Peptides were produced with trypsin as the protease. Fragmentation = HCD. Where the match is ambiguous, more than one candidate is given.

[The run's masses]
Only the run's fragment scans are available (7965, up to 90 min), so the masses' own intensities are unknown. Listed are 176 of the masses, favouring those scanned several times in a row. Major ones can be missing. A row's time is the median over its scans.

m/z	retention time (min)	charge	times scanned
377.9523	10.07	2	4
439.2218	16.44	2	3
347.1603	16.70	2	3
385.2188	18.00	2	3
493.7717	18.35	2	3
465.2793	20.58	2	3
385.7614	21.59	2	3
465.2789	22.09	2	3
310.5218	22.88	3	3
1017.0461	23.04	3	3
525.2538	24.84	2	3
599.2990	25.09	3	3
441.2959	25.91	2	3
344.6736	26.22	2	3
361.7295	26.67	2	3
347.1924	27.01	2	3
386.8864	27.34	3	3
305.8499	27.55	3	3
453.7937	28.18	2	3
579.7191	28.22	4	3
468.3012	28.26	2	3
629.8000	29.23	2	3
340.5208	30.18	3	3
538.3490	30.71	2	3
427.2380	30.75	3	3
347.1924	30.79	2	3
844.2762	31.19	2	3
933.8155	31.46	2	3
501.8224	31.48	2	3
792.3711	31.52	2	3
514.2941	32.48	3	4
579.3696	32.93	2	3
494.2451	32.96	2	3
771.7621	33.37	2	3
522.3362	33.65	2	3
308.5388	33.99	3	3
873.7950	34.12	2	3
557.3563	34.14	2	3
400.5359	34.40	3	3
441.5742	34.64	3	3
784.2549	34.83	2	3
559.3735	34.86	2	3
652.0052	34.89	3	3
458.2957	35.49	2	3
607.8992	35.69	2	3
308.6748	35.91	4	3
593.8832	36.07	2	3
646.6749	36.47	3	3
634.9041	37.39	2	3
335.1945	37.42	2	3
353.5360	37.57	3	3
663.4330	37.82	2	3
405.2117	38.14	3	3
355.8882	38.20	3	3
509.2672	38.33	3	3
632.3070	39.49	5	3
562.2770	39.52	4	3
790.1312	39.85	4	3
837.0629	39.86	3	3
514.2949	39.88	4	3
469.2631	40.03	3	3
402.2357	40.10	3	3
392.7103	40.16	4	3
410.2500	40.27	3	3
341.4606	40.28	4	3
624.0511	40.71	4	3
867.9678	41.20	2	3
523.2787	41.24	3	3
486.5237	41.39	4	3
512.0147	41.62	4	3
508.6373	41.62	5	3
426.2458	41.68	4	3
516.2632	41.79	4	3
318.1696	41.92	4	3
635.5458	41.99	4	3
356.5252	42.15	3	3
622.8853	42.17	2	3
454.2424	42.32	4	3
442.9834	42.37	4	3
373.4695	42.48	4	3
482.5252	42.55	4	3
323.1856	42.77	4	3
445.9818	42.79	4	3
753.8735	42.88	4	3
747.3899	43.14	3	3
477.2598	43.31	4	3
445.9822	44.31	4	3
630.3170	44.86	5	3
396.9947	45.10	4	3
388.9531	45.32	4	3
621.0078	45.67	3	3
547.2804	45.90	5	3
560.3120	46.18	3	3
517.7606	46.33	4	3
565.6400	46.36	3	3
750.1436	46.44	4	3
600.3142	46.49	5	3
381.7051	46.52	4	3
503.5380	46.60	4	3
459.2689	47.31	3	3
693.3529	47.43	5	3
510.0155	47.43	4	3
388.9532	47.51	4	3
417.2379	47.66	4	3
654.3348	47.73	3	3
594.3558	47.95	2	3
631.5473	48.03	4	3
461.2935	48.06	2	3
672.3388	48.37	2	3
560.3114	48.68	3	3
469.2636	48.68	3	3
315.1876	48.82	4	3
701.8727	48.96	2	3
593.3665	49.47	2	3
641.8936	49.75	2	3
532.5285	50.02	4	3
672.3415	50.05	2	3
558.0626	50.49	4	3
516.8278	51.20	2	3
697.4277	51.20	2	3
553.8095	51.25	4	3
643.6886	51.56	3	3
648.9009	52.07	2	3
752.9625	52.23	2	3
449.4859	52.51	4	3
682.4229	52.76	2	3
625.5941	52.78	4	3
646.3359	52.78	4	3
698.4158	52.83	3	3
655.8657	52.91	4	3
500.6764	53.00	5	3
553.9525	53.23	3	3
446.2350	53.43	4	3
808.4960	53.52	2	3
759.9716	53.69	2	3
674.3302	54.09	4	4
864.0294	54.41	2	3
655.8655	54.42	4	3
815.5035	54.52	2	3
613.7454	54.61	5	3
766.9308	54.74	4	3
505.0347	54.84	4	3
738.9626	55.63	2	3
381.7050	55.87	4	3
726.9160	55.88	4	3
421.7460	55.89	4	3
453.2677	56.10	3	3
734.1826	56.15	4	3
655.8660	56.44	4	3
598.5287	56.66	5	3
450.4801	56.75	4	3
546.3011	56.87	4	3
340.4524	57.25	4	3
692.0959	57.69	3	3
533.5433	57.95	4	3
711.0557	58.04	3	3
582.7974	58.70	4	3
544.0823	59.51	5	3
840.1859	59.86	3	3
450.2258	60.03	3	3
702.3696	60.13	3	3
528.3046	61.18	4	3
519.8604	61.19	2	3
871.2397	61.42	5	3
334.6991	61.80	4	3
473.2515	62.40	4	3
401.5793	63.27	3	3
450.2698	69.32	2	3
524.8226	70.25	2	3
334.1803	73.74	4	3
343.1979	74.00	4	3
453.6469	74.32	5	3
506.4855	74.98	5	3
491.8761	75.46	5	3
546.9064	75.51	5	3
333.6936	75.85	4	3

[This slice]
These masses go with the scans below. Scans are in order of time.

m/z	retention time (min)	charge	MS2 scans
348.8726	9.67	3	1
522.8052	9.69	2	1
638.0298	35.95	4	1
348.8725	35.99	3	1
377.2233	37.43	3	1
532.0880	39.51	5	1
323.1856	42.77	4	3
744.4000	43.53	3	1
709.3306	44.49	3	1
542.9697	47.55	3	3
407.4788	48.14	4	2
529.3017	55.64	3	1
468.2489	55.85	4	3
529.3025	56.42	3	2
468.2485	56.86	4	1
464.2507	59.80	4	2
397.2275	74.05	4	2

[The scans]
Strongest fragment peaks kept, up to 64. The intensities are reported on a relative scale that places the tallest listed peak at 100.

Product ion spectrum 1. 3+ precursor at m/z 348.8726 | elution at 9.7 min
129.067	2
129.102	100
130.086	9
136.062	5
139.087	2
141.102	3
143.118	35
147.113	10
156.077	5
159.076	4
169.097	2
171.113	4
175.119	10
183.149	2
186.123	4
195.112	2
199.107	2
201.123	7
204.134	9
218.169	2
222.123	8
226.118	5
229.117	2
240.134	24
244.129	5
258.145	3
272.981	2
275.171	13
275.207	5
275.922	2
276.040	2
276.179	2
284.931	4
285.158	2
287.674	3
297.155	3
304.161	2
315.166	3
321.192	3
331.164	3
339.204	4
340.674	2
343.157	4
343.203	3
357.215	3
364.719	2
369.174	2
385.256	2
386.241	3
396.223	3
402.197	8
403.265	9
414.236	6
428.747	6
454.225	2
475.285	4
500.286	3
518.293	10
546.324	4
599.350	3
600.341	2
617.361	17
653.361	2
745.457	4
Ions assigned:
* 147.113 = y1
* 204.134 = y2
* 275.171 = y3
* 403.265 = y4
* 518.293 = y5
* 617.361 = y6
* 745.457 = y7
* 171.113 = b2
* 129.102 = y1-H2O
* 130.086 = y1-NH3
* 186.123 = y2-H2O
* 258.145 = y3-NH3
* 385.256 = y4-H2O
* 386.241 = y4-NH3
* 500.286 = y5-H2O
* 599.350 = y6-H2O
* 364.719 = y7-NH3++
* 428.747 = y8-H2O++
* 143.118 = a2
* 315.166 = DKA internal
* 339.204 = VEK-H2O internal
* 357.215 = VEK internal
* 414.236 = VDKA internal
Peptide call: AVEKVDKAGK
Estimated probability: 99%

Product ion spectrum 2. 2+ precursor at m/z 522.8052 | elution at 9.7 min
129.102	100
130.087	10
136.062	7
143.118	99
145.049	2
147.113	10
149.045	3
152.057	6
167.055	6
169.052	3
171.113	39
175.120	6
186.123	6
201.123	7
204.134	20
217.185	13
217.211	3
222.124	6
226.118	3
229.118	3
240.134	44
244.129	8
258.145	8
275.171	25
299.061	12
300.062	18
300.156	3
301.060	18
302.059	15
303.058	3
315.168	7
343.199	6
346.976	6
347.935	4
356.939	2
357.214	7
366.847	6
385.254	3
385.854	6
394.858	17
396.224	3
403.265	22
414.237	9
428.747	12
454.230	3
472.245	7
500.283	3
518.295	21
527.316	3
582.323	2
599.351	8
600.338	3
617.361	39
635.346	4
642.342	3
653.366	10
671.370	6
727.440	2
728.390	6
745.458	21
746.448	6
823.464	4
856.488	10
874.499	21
Same neutral mass as scan 1, in a different charge state and at about the same time. Recurring here: scan 1's b2, y1, y2, y3, y4, y5, y6 and y7.
Ions assigned:
* 147.113 = y1
* 204.134 = y2
* 275.171 = y3
* 403.265 = y4
* 518.295 = y5
* 617.361 = y6
* 745.458 = y7
* 874.499 = y8
* 171.113 = b2
* 300.156 = b3
* 527.316 = b5
* 642.342 = b6
* 129.102 = y1-H2O
* 130.087 = y1-NH3
* 186.123 = y2-H2O
* 258.145 = y3-NH3
* 385.254 = y4-H2O
* 500.283 = y5-H2O
* 599.351 = y6-H2O
* 600.338 = y6-NH3
* 727.440 = y7-H2O
* 856.488 = y8-H2O
* 428.747 = y8-H2O++
* 823.464 = b8-H2O
* 143.118 = a2
* 201.123 = VE-CO internal
* 229.118 = VE internal
* 244.129 = DK internal
* 315.168 = DKA internal
* 343.199 = KVD internal
* 357.214 = VEK internal
* 414.237 = VDKA internal
Peptide call: AVEKVDKAGK
Estimated probability: 99%

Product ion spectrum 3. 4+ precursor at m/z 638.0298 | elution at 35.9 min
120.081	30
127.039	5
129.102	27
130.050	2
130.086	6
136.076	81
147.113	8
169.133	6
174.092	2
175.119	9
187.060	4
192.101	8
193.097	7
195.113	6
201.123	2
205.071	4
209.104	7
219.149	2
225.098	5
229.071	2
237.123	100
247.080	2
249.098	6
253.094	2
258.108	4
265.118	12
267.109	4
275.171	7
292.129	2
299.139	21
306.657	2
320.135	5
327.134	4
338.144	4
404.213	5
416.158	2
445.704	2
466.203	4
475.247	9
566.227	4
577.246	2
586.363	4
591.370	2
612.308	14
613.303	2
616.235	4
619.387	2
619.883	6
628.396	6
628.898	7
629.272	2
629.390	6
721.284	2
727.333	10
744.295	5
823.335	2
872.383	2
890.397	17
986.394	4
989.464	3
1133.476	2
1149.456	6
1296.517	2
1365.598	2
Ions assigned:
* 147.113 = y1
* 275.171 = y3
* 404.213 = y4
* 475.247 = y5
* 612.308 = y6
* 306.657 = y6++
* 727.333 = y7
* 890.397 = y8
* 445.704 = y8++
* 989.464 = y9
* 1365.598 = y13
* 265.118 = b2
* 129.102 = y1-H2O
* 130.086 = y1-NH3
* 201.123 = y2-NH3
* 872.383 = y8-H2O
* 237.123 = a2
* 209.104 = HA internal
* 225.098 = DH-CO internal
* 249.098 = EH-H2O internal
* 253.094 = DH internal
* 258.108 = QE internal
* 267.109 = EH internal
* 292.129 = YQ internal
* 299.139 = YY-CO internal
* 320.135 = EHA-H2O internal
* 327.134 = YY internal
* 338.144 = EHA internal
* 416.158 = YDH internal
* 466.203 = QEHA internal
* 120.081 = imm(F)
* 136.076 = imm(Y)
Peptide call: TYYYQEHAQGGDFVYDHAEGAK
Estimated probability: 90%

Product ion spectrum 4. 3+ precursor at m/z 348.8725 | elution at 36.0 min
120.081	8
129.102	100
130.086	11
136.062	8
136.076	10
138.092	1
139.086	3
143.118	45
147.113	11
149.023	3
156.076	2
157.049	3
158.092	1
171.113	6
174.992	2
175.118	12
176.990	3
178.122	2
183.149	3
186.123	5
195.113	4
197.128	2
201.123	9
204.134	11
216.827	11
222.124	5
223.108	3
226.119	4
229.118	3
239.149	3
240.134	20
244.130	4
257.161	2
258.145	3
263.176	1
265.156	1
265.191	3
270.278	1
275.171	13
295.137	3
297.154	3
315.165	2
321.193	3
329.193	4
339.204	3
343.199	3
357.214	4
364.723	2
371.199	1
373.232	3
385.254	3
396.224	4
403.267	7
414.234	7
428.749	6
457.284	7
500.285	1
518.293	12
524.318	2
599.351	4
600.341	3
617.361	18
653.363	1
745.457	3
Same neutral mass as scan 2, in a different charge state, but 26 min later. The peaks in common include scan 2's b2, y1, y2, y3, y4, y5, y6 and y7.
Ions assigned:
* 147.113 = y1
* 204.134 = y2
* 275.171 = y3
* 138.092 = y3++
* 403.267 = y4
* 518.293 = y5
* 617.361 = y6
* 745.457 = y7
* 373.232 = y7++
* 171.113 = b2
* 129.102 = y1-H2O
* 130.086 = y1-NH3
* 186.123 = y2-H2O
* 257.161 = y3-H2O
* 258.145 = y3-NH3
* 385.254 = y4-H2O
* 500.285 = y5-H2O
* 599.351 = y6-H2O
* 364.723 = y7-NH3++
* 428.749 = y8-H2O++
* 143.118 = a2
* 343.199 = parent-NH3+++
* 315.165 = DKA internal
* 339.204 = VEK-H2O internal
* 357.214 = VEK internal
* 414.234 = VDKA internal
Peptide call: AVEKVDKAGK
Estimated probability: 99%

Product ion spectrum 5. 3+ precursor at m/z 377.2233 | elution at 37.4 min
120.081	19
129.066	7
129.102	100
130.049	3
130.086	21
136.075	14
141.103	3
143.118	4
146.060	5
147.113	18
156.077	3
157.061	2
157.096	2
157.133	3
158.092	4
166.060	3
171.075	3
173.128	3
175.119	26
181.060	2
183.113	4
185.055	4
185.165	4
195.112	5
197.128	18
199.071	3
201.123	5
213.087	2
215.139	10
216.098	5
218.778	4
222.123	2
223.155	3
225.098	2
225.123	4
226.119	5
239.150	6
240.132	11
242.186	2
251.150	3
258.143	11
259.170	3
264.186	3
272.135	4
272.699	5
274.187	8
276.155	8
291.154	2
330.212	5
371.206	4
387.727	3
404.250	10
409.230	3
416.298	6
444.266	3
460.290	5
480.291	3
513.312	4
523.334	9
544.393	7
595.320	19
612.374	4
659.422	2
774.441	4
Ions assigned:
* 147.113 = y1
* 276.155 = y2
* 404.250 = y3
* 259.170 = y4++
* 444.266 = y7++
* 129.102 = y1-H2O
* 130.086 = y1-NH3
* 258.143 = y2-H2O
* 225.123 = b2-H2O
* 480.291 = b4-H2O
* 595.320 = b5-H2O
* 215.139 = a2
* 371.206 = VRD internal
* 513.312 = RDIK internal
Peptide call: EIVRDIKEK
Estimated probability: 90%

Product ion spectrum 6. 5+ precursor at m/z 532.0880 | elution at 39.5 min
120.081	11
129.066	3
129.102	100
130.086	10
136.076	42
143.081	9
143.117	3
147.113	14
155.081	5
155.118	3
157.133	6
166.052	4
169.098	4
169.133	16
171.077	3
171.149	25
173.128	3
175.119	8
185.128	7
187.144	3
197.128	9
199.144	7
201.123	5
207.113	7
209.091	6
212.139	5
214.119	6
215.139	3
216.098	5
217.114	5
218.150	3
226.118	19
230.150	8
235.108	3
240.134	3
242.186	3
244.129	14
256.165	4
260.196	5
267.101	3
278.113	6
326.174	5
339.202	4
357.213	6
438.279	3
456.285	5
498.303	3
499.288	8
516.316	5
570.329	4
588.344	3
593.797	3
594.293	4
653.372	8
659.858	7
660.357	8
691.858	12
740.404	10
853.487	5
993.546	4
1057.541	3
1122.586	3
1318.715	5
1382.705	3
Ions assigned:
* 147.113 = y1
* 260.196 = y2
* 516.316 = y4
* 653.372 = y5
* 740.404 = y6
* 853.487 = y7
* 1057.541 = y9
* 593.797 = y10++
* 1382.705 = y12
* 691.858 = y12++
* 199.144 = b2
* 129.102 = y1-H2O
* 130.086 = y1-NH3
* 242.186 = y2-H2O
* 498.303 = y4-H2O
* 499.288 = y4-NH3
* 993.546 = y9-CH4SO
* 1122.586 = y10-CH4SO
* 1318.715 = y12-CH4SO
* 659.858 = y12-CH4SO++
* 171.149 = a2
* 214.119 = AAA internal
* 256.165 = IAA internal
* 357.213 = DKI internal
* 136.076 = imm(Y)
* 594.293 = y10++ M+1
* 660.357 = y12-CH4SO++ M+1
Peptide call: VVDKIAAAYNTKPVEGM[+15.9949]LSHQQLK
Estimated probability: 90%

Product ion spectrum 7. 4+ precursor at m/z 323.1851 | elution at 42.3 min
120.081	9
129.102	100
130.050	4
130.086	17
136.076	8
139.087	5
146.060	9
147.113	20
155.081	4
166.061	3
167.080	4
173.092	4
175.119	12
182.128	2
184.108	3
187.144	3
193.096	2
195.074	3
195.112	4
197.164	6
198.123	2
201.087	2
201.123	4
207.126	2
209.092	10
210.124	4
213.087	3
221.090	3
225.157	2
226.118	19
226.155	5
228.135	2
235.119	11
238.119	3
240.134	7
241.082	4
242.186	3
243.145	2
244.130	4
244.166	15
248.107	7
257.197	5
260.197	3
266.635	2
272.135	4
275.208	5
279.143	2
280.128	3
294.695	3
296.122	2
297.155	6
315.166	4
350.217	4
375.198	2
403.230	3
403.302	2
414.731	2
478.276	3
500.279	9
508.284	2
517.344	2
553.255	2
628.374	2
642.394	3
Ions assigned:
* 147.113 = y1
* 244.166 = y2
* 478.276 = y4
* 242.186 = b2
* 129.102 = y1-H2O
* 130.086 = y1-NH3
* 226.155 = y2-H2O
* 225.157 = b2-NH3
Peptide call: KLPSEKEPHPK
Estimated probability: 90%

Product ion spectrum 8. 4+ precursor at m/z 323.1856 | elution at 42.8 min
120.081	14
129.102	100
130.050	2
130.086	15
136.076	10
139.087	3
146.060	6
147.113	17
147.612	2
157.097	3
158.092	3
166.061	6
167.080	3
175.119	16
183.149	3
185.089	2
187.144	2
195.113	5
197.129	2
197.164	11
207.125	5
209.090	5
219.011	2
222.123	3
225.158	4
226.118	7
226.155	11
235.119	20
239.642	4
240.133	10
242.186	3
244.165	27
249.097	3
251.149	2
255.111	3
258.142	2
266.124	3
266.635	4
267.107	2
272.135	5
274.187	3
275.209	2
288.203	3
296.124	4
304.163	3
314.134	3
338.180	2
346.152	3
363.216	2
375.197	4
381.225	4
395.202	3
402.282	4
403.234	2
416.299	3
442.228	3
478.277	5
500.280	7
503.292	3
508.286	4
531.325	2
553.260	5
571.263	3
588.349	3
Same precursor as scan 7. Recurring here: scan 7's b2, y1, y2 and y4.
Ions assigned:
* 147.113 = y1
* 244.165 = y2
* 381.225 = y3
* 478.277 = y4
* 239.642 = y4++
* 304.163 = y5++
* 242.186 = b2
* 129.102 = y1-H2O
* 130.086 = y1-NH3
* 226.155 = y2-H2O
* 363.216 = y3-H2O
* 225.158 = b2-NH3
Peptide call: KLPSEKEPHPK
Estimated probability: 99%

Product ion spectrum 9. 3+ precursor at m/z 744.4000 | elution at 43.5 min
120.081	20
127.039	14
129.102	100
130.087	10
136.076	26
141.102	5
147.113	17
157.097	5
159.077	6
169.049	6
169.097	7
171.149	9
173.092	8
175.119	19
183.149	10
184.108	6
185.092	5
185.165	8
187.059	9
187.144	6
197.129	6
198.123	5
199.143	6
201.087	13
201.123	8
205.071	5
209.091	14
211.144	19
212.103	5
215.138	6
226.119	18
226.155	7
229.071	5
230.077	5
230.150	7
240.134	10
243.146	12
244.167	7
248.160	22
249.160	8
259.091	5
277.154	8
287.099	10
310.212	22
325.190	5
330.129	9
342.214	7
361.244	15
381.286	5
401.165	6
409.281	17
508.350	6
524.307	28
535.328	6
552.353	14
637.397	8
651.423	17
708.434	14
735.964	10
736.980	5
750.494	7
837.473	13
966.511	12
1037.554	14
Ions assigned:
* 147.113 = y1
* 248.160 = y2
* 361.244 = y3
* 524.307 = y4
* 637.397 = y5
* 708.434 = y6
* 837.473 = y7
* 966.511 = y8
* 1037.554 = y9
* 243.146 = b2
* 552.353 = b5
* 651.423 = b6
* 750.494 = b7
* 129.102 = y1-H2O
* 130.087 = y1-NH3
* 230.150 = y2-H2O
* 226.119 = b2-NH3
* 535.328 = b5-NH3
* 230.077 = GGD internal
* 287.099 = GGGD internal
* 310.212 = PLV internal
* 330.129 = AEE internal
* 401.165 = AAEE internal
* 409.281 = PLVV internal
* 508.350 = PLVVV internal
* 136.076 = imm(Y)
Peptide call: NKPLVVVGGGDSAAEEAIYLTK
Estimated probability: 99%

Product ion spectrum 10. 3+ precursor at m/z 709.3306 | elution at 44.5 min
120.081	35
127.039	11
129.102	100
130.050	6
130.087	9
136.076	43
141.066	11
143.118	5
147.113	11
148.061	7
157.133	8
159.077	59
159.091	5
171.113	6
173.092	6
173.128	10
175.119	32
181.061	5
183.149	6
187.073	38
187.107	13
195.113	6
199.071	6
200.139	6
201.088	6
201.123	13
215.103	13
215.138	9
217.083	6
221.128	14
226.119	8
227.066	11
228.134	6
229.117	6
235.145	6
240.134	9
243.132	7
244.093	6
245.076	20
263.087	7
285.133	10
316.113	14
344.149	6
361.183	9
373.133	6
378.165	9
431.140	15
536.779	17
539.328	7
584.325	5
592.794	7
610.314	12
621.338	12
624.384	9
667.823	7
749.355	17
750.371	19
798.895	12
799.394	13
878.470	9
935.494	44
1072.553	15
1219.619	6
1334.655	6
Ions assigned:
* 175.119 = y1
* 361.183 = y3
* 621.338 = y5
* 750.371 = y6
* 878.470 = y7
* 935.494 = y8
* 1072.553 = y9
* 536.779 = y9++
* 1219.619 = y10
* 610.314 = y10++
* 1334.655 = y11
* 667.823 = y11++
* 749.355 = y12++
* 798.895 = y13++
* 187.073 = b2
* 316.113 = b3
* 431.140 = b4
* 159.077 = a2
* 143.118 = LG-CO internal
* 171.113 = LG internal
* 173.092 = AE-CO internal
* 187.107 = DV-CO internal
* 201.088 = AE internal
* 215.103 = DV internal
* 217.083 = ED-CO internal
* 227.066 = ED-H2O internal
* 245.076 = ED internal
* 285.133 = FH internal
* 378.165 = VYD internal
* 120.081 = imm(F)
* 136.076 = imm(Y)
* 799.394 = y13++ M+1
Peptide call: DAEDVVYDFHGKEFLGER
Estimated probability: 99%

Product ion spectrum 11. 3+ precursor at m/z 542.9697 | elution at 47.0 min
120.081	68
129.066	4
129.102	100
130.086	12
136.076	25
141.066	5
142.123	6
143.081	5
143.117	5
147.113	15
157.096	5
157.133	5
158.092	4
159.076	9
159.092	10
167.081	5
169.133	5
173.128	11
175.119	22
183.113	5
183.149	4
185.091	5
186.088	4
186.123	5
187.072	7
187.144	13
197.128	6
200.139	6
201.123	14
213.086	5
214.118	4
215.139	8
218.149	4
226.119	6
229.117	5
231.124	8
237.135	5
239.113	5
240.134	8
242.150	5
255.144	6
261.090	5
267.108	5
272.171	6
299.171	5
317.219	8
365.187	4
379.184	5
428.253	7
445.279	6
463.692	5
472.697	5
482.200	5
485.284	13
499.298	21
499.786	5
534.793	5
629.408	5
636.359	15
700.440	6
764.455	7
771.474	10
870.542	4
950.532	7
Ions assigned:
* 147.113 = y1
* 317.219 = y3
* 445.279 = y4
* 629.408 = y6
* 700.440 = y7
* 771.474 = y8
* 870.542 = y9
* 379.184 = b6++
* 129.102 = y1-H2O
* 130.086 = y1-NH3
* 428.253 = y4-NH3
* 214.118 = AAA internal
* 242.150 = VAA internal
* 299.171 = IQG internal
* 482.200 = NTHE internal
* 120.081 = imm(F)
Peptide call: FKNTHEVAAAIQGLK
Estimated probability: 99%

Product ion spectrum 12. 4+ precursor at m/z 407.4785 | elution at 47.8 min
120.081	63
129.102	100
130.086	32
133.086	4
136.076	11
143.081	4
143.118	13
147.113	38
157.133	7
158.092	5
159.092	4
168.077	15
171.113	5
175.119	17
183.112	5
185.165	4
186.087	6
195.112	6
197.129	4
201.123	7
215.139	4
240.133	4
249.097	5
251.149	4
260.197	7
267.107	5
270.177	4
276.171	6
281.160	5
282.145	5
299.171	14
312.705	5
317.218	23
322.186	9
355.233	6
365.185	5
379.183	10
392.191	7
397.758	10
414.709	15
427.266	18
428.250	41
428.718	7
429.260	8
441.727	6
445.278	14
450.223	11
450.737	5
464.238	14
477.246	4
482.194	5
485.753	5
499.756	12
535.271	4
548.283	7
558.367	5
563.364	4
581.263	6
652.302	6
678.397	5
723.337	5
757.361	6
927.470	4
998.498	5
The same neutral mass as scan 11, in a different charge state. The peaks in common include scan 11's b6++, y1, y3 and y4.
Ions assigned:
* 147.113 = y1
* 260.197 = y2
* 317.218 = y3
* 445.278 = y4
* 276.171 = b2
* 757.361 = b6
* 379.183 = b6++
* 428.718 = b7++
* 927.470 = b8
* 464.238 = b8++
* 998.498 = b9
* 499.756 = b9++
* 535.271 = b10++
* 129.102 = y1-H2O
* 130.086 = y1-NH3
* 427.266 = y4-H2O
* 428.250 = y4-NH3
* 143.081 = AA internal
* 143.118 = VA-CO internal
* 158.092 = QG-CO internal
* 171.113 = VA internal
* 186.087 = QG internal
* 249.097 = HE-H2O internal
* 267.107 = HE internal
* 299.171 = IQG internal
* 120.081 = imm(F)
Peptide call: FKNTHEVAAAIQGLK
Estimated probability: 99%

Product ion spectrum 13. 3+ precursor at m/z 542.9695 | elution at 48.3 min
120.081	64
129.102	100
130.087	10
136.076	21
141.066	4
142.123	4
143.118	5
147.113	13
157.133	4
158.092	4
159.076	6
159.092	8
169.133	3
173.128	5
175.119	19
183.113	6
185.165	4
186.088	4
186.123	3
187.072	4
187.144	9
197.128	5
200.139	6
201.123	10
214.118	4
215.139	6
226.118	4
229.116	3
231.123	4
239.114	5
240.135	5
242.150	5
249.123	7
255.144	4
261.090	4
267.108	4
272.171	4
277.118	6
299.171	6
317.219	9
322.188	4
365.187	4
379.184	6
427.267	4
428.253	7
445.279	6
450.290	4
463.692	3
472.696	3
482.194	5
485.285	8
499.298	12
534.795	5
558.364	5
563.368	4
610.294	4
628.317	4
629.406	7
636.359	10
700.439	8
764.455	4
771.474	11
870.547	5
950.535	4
The same precursor as scan 11. Shared peaks include scan 11's b6++, y1, y3, y4, y6, y7, y8 and y9.
Ions assigned:
* 147.113 = y1
* 317.219 = y3
* 445.279 = y4
* 558.364 = y5
* 629.406 = y6
* 700.439 = y7
* 771.474 = y8
* 870.547 = y9
* 628.317 = b5
* 379.184 = b6++
* 129.102 = y1-H2O
* 130.087 = y1-NH3
* 428.253 = y4-NH3
* 427.267 = y9-NH3++
* 214.118 = AAA internal
* 242.150 = VAA internal
* 299.171 = IQG internal
* 120.081 = imm(F)
Peptide call: FKNTHEVAAAIQGLK
Estimated probability: 99%

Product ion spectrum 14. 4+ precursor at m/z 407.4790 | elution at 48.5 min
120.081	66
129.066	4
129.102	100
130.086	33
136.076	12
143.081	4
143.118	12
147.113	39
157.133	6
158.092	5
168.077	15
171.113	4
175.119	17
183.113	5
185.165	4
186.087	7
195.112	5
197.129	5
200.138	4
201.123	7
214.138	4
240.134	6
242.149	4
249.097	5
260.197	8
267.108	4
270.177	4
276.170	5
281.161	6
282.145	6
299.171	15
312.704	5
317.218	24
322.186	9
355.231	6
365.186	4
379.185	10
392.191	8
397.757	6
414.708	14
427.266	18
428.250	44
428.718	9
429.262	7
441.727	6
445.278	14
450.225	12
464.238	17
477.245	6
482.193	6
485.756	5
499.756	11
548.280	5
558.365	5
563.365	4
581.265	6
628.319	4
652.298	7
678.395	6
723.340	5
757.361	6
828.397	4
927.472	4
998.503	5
The same neutral mass as scan 13, at another charge and at about the same time. Recurring here: scan 13's b5, b6++, y1, y3, y4 and y5.
Ions assigned:
* 147.113 = y1
* 260.197 = y2
* 317.218 = y3
* 445.278 = y4
* 558.365 = y5
* 276.170 = b2
* 628.319 = b5
* 757.361 = b6
* 379.185 = b6++
* 428.718 = b7++
* 927.472 = b8
* 464.238 = b8++
* 998.503 = b9
* 499.756 = b9++
* 129.102 = y1-H2O
* 130.086 = y1-NH3
* 427.266 = y4-H2O
* 428.250 = y4-NH3
* 143.081 = AA internal
* 143.118 = VA-CO internal
* 158.092 = QG-CO internal
* 171.113 = VA internal
* 186.087 = QG internal
* 242.149 = IQ internal
* 249.097 = HE-H2O internal
* 267.108 = HE internal
* 299.171 = IQG internal
* 120.081 = imm(F)
Peptide call: FKNTHEVAAAIQGLK
Estimated probability: 99%

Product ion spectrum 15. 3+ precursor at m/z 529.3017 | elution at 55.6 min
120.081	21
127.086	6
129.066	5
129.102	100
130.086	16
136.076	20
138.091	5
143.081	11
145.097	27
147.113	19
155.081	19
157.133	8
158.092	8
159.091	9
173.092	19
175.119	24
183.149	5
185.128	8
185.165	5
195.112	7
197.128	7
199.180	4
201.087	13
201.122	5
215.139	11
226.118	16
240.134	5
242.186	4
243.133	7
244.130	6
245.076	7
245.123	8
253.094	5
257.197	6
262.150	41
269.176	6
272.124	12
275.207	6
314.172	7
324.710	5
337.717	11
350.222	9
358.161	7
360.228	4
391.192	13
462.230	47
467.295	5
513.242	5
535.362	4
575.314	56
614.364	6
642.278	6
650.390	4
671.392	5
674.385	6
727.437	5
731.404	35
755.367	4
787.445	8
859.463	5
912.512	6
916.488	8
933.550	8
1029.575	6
Ions assigned:
* 175.119 = y1
* 262.150 = y2
* 391.192 = y3
* 462.230 = y4
* 575.314 = y5
* 674.385 = y6
* 731.404 = y7
* 859.463 = y8
* 257.197 = b2
* 129.102 = b2++
* 727.437 = b6
* 912.512 = b8
* 158.092 = y1-NH3
* 245.123 = y2-NH3
* 467.295 = b4-H2O
* 157.133 = IA-CO internal
* 173.092 = AE-CO internal
* 185.128 = IA internal
* 201.087 = AE internal
* 215.139 = EL-CO internal
* 242.186 = KI internal
* 243.133 = EL internal
* 245.076 = DE internal
* 314.172 = IAE internal
* 358.161 = IDE internal
Peptide call: KKIDELQGVIAESR
Estimated probability: 99%

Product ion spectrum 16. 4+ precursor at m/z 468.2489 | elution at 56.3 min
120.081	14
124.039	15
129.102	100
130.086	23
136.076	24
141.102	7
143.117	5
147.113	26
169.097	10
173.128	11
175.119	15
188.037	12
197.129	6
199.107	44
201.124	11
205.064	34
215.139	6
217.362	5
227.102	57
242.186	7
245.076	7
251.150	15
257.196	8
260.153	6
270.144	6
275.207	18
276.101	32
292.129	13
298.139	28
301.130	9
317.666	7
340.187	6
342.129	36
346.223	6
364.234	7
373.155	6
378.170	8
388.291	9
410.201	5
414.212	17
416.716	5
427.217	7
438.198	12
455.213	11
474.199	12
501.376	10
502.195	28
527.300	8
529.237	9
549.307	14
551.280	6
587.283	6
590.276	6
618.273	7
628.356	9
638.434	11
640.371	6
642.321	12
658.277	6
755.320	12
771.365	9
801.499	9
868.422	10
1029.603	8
Ions assigned:
* 147.113 = y1
* 275.207 = y2
* 388.291 = y3
* 501.376 = y4
* 638.434 = y5
* 801.499 = y6
* 1029.603 = y8
* 628.356 = y10++
* 205.064 = b2
* 276.101 = b3
* 373.155 = b4
* 502.195 = b5
* 129.102 = y1-H2O
* 130.086 = y1-NH3
* 257.196 = y2-H2O
* 438.198 = b5-CH4SO
* 551.280 = b6-CH4SO
* 474.199 = a5
* 298.139 = APE internal
* 340.187 = PEI internal
* 342.129 = PED internal
* 364.234 = HLI internal
* 414.212 = LYH internal
* 455.213 = IPED internal
* 527.300 = LYHL internal
* 529.237 = DLYH internal
* 618.273 = PEDLY internal
* 136.076 = imm(Y)
Peptide call: GM[+15.9949]APEIPEDLYHLIKK
Estimated probability: 99%

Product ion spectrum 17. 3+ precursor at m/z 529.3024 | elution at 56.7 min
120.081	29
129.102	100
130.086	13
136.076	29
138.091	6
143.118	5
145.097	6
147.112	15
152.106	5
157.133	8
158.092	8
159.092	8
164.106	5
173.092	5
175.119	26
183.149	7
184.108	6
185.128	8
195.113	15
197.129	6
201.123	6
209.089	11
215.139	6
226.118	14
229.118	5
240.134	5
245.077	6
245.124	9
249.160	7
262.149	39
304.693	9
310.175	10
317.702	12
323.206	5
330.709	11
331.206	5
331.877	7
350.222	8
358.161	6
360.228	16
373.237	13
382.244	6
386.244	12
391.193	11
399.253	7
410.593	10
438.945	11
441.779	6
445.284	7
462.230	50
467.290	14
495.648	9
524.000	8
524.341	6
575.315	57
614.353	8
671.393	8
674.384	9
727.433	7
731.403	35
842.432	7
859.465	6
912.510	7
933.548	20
Same precursor as scan 15. The peaks in common include scan 15's y1, y2, y3, y4, y5, y6, y7 and y8.
Ions assigned:
* 175.119 = y1
* 262.149 = y2
* 391.193 = y3
* 462.230 = y4
* 575.315 = y5
* 674.384 = y6
* 731.403 = y7
* 859.465 = y8
* 129.102 = b2++
* 614.353 = b5
* 727.433 = b6
* 912.510 = b8
* 158.092 = y1-NH3
* 245.124 = y2-NH3
* 842.432 = y8-NH3
* 157.133 = IA-CO internal
* 185.128 = IA internal
* 201.123 = ID-CO internal
* 229.118 = ID internal
* 245.077 = DE internal
* 358.161 = IDE internal
Peptide call: KKIDELQGVIAESR
Estimated probability: 99%

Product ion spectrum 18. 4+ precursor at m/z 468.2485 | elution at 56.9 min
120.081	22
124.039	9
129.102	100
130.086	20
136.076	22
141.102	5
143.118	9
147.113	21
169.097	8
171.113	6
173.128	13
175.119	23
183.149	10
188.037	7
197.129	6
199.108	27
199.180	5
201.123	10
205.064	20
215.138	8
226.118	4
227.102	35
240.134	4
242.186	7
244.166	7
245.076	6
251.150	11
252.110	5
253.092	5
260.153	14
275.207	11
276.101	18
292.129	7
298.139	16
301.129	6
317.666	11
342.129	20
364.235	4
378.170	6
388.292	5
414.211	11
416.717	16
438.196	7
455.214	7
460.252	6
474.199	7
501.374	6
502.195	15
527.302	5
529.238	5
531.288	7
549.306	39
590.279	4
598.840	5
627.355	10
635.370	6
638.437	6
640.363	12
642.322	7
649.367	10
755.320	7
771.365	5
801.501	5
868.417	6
Same precursor as scan 16. Shared peaks include scan 16's b3, b5, y1, y2, y3, y4, y5 and y6.
Ions assigned:
* 147.113 = y1
* 275.207 = y2
* 388.292 = y3
* 501.374 = y4
* 638.437 = y5
* 801.501 = y6
* 205.064 = b2
* 276.101 = b3
* 502.195 = b5
* 129.102 = y1-H2O
* 130.086 = y1-NH3
* 438.196 = b5-CH4SO
* 474.199 = a5
* 136.076 = imm(Y)
Peptide call: GM[+15.9949]APEIPEDLYHLIKK
Estimated probability: 99%

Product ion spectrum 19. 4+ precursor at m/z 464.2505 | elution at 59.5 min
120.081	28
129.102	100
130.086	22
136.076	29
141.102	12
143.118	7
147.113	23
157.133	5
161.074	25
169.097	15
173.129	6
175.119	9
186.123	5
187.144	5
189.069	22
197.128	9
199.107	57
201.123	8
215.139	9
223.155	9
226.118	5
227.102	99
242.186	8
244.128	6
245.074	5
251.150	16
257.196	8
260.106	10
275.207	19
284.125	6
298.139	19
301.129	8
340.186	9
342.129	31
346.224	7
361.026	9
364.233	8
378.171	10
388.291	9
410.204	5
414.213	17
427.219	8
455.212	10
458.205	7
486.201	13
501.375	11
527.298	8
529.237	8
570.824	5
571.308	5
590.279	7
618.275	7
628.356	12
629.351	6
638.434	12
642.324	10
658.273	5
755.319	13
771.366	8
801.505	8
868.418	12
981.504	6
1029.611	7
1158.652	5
Against scan 18, this peptide measures about 15.99 Da lighter. Shared peaks include scan 18's y1, y2, y3, y4, y5 and y6. Shifted by that mass: that scan's b2 to 189.069, b3 to 260.106, b5 to 486.201.
Ions assigned:
* 147.113 = y1
* 275.207 = y2
* 388.291 = y3
* 501.375 = y4
* 638.434 = y5
* 801.505 = y6
* 1029.611 = y8
* 1158.652 = y9
* 628.356 = y10++
* 189.069 = b2
* 260.106 = b3
* 486.201 = b5
* 129.102 = y1-H2O
* 130.086 = y1-NH3
* 257.196 = y2-H2O
* 570.824 = y9-H2O++
* 161.074 = a2
* 458.205 = a5
* 298.139 = APE internal
* 340.186 = PEI internal
* 342.129 = PED internal
* 364.233 = HLI internal
* 414.213 = LYH internal
* 455.212 = IPED internal
* 527.298 = LYHL internal
* 529.237 = DLYH internal
* 618.275 = PEDLY internal
* 136.076 = imm(Y)
Peptide call: GMAPEIPEDLYHLIKK
Estimated probability: 99%

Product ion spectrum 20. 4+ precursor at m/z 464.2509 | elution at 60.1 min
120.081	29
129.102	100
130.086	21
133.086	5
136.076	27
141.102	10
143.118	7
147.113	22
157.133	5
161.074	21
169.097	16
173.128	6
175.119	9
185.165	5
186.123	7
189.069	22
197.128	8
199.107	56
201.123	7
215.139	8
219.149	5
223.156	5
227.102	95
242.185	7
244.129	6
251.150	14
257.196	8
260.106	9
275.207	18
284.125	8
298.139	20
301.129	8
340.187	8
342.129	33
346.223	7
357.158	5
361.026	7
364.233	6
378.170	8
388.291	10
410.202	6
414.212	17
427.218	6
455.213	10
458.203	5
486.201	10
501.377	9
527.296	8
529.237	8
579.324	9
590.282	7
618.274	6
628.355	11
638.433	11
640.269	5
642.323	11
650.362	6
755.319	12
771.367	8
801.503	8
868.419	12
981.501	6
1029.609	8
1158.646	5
Same precursor as scan 19. Shared peaks include scan 19's y2, y3, y4, y5, y6, y8, y9 and y10++.
Ions assigned:
* 147.113 = y1
* 275.207 = y2
* 388.291 = y3
* 501.377 = y4
* 638.433 = y5
* 801.503 = y6
* 1029.609 = y8
* 1158.646 = y9
* 628.355 = y10++
* 189.069 = b2
* 260.106 = b3
* 357.158 = b4
* 486.201 = b5
* 129.102 = y1-H2O
* 130.086 = y1-NH3
* 257.196 = y2-H2O
* 161.074 = a2
* 458.203 = a5
* 298.139 = APE internal
* 340.187 = PEI internal
* 342.129 = PED internal
* 364.233 = HLI internal
* 414.212 = LYH internal
* 455.213 = IPED internal
* 527.296 = LYHL internal
* 529.237 = DLYH internal
* 618.274 = PEDLY internal
* 136.076 = imm(Y)
Peptide call: GMAPEIPEDLYHLIKK
Estimated probability: 99%

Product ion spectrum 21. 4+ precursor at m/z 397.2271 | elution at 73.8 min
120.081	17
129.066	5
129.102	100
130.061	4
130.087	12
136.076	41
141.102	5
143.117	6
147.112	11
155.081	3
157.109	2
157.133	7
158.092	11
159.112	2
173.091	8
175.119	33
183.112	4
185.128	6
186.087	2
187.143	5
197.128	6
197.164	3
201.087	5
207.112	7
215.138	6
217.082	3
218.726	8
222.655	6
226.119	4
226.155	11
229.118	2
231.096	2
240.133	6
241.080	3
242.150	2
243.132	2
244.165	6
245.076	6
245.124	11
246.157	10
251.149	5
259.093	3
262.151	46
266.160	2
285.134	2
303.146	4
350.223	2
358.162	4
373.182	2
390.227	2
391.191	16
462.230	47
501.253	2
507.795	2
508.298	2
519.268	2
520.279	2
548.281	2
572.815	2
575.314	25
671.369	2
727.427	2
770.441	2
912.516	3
The same neutral mass as scan 15, at another charge, but 18 min later. The peaks in common include that scan's b2++, b6, b8, y1, y2, y3, y4 and y5.
Ions assigned:
* 175.119 = y1
* 262.151 = y2
* 391.191 = y3
* 462.230 = y4
* 575.314 = y5
* 129.102 = b2++
* 727.427 = b6
* 912.516 = b8
* 157.109 = y1-H2O
* 158.092 = y1-NH3
* 245.124 = y2-NH3
* 373.182 = y3-H2O
* 157.133 = IA-CO internal
* 173.091 = AE-CO internal
* 185.128 = IA internal
* 186.087 = QG internal
* 201.087 = AE internal
* 215.138 = EL-CO internal
* 217.082 = ES internal
* 229.118 = ID internal
* 242.150 = LQ internal
* 243.132 = EL internal
* 245.076 = DE internal
* 358.162 = IDE internal
Peptide call: KKIDELQGVIAESR
Estimated probability: 99%

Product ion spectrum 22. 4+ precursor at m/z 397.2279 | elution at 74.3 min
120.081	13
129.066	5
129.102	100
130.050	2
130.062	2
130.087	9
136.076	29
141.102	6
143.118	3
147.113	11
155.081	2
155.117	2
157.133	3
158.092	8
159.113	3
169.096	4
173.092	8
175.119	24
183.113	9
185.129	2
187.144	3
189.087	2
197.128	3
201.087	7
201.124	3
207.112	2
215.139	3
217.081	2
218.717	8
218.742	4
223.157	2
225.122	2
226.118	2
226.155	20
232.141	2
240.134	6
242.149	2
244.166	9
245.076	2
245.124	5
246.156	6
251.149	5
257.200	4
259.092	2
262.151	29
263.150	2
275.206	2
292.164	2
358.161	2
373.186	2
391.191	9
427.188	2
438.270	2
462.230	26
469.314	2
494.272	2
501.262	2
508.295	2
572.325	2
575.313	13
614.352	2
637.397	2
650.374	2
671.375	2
The same neutral mass as scan 15, at another charge, but 19 min later. The peaks in common include scan 15's b2, b2++, y1, y2, y3, y4 and y5.
Ions assigned:
* 175.119 = y1
* 262.151 = y2
* 391.191 = y3
* 462.230 = y4
* 575.313 = y5
* 257.200 = b2
* 129.102 = b2++
* 614.352 = b5
* 158.092 = y1-NH3
* 245.124 = y2-NH3
* 373.186 = y3-H2O
* 157.133 = IA-CO internal
* 173.092 = AE-CO internal
* 185.129 = IA internal
* 189.087 = ES-CO internal
* 201.087 = AE internal
* 217.081 = ES internal
* 242.149 = LQ internal
* 245.076 = DE internal
* 358.161 = IDE internal
Peptide call: KKIDELQGVIAESR
Estimated probability: 99%

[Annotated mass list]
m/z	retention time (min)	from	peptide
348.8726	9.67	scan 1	AVEKVDKAGK
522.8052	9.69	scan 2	AVEKVDKAGK
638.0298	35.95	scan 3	TYYYQEHAQGGDFVYDHAEGAK
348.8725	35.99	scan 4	AVEKVDKAGK
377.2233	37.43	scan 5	EIVRDIKEK
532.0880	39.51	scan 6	VVDKIAAAYNTKPVEGM[+15.9949]LSHQQLK
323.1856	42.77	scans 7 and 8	KLPSEKEPHPK
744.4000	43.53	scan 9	NKPLVVVGGGDSAAEEAIYLTK
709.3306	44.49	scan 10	DAEDVVYDFHGKEFLGER
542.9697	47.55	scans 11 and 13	FKNTHEVAAAIQGLK
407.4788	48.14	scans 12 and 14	FKNTHEVAAAIQGLK
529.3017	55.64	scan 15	KKIDELQGVIAESR
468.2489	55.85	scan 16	GM[+15.9949]APEIPEDLYHLIKK
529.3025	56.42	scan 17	KKIDELQGVIAESR
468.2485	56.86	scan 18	GM[+15.9949]APEIPEDLYHLIKK
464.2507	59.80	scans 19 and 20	GMAPEIPEDLYHLIKK
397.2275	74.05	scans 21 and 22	KKIDELQGVIAESR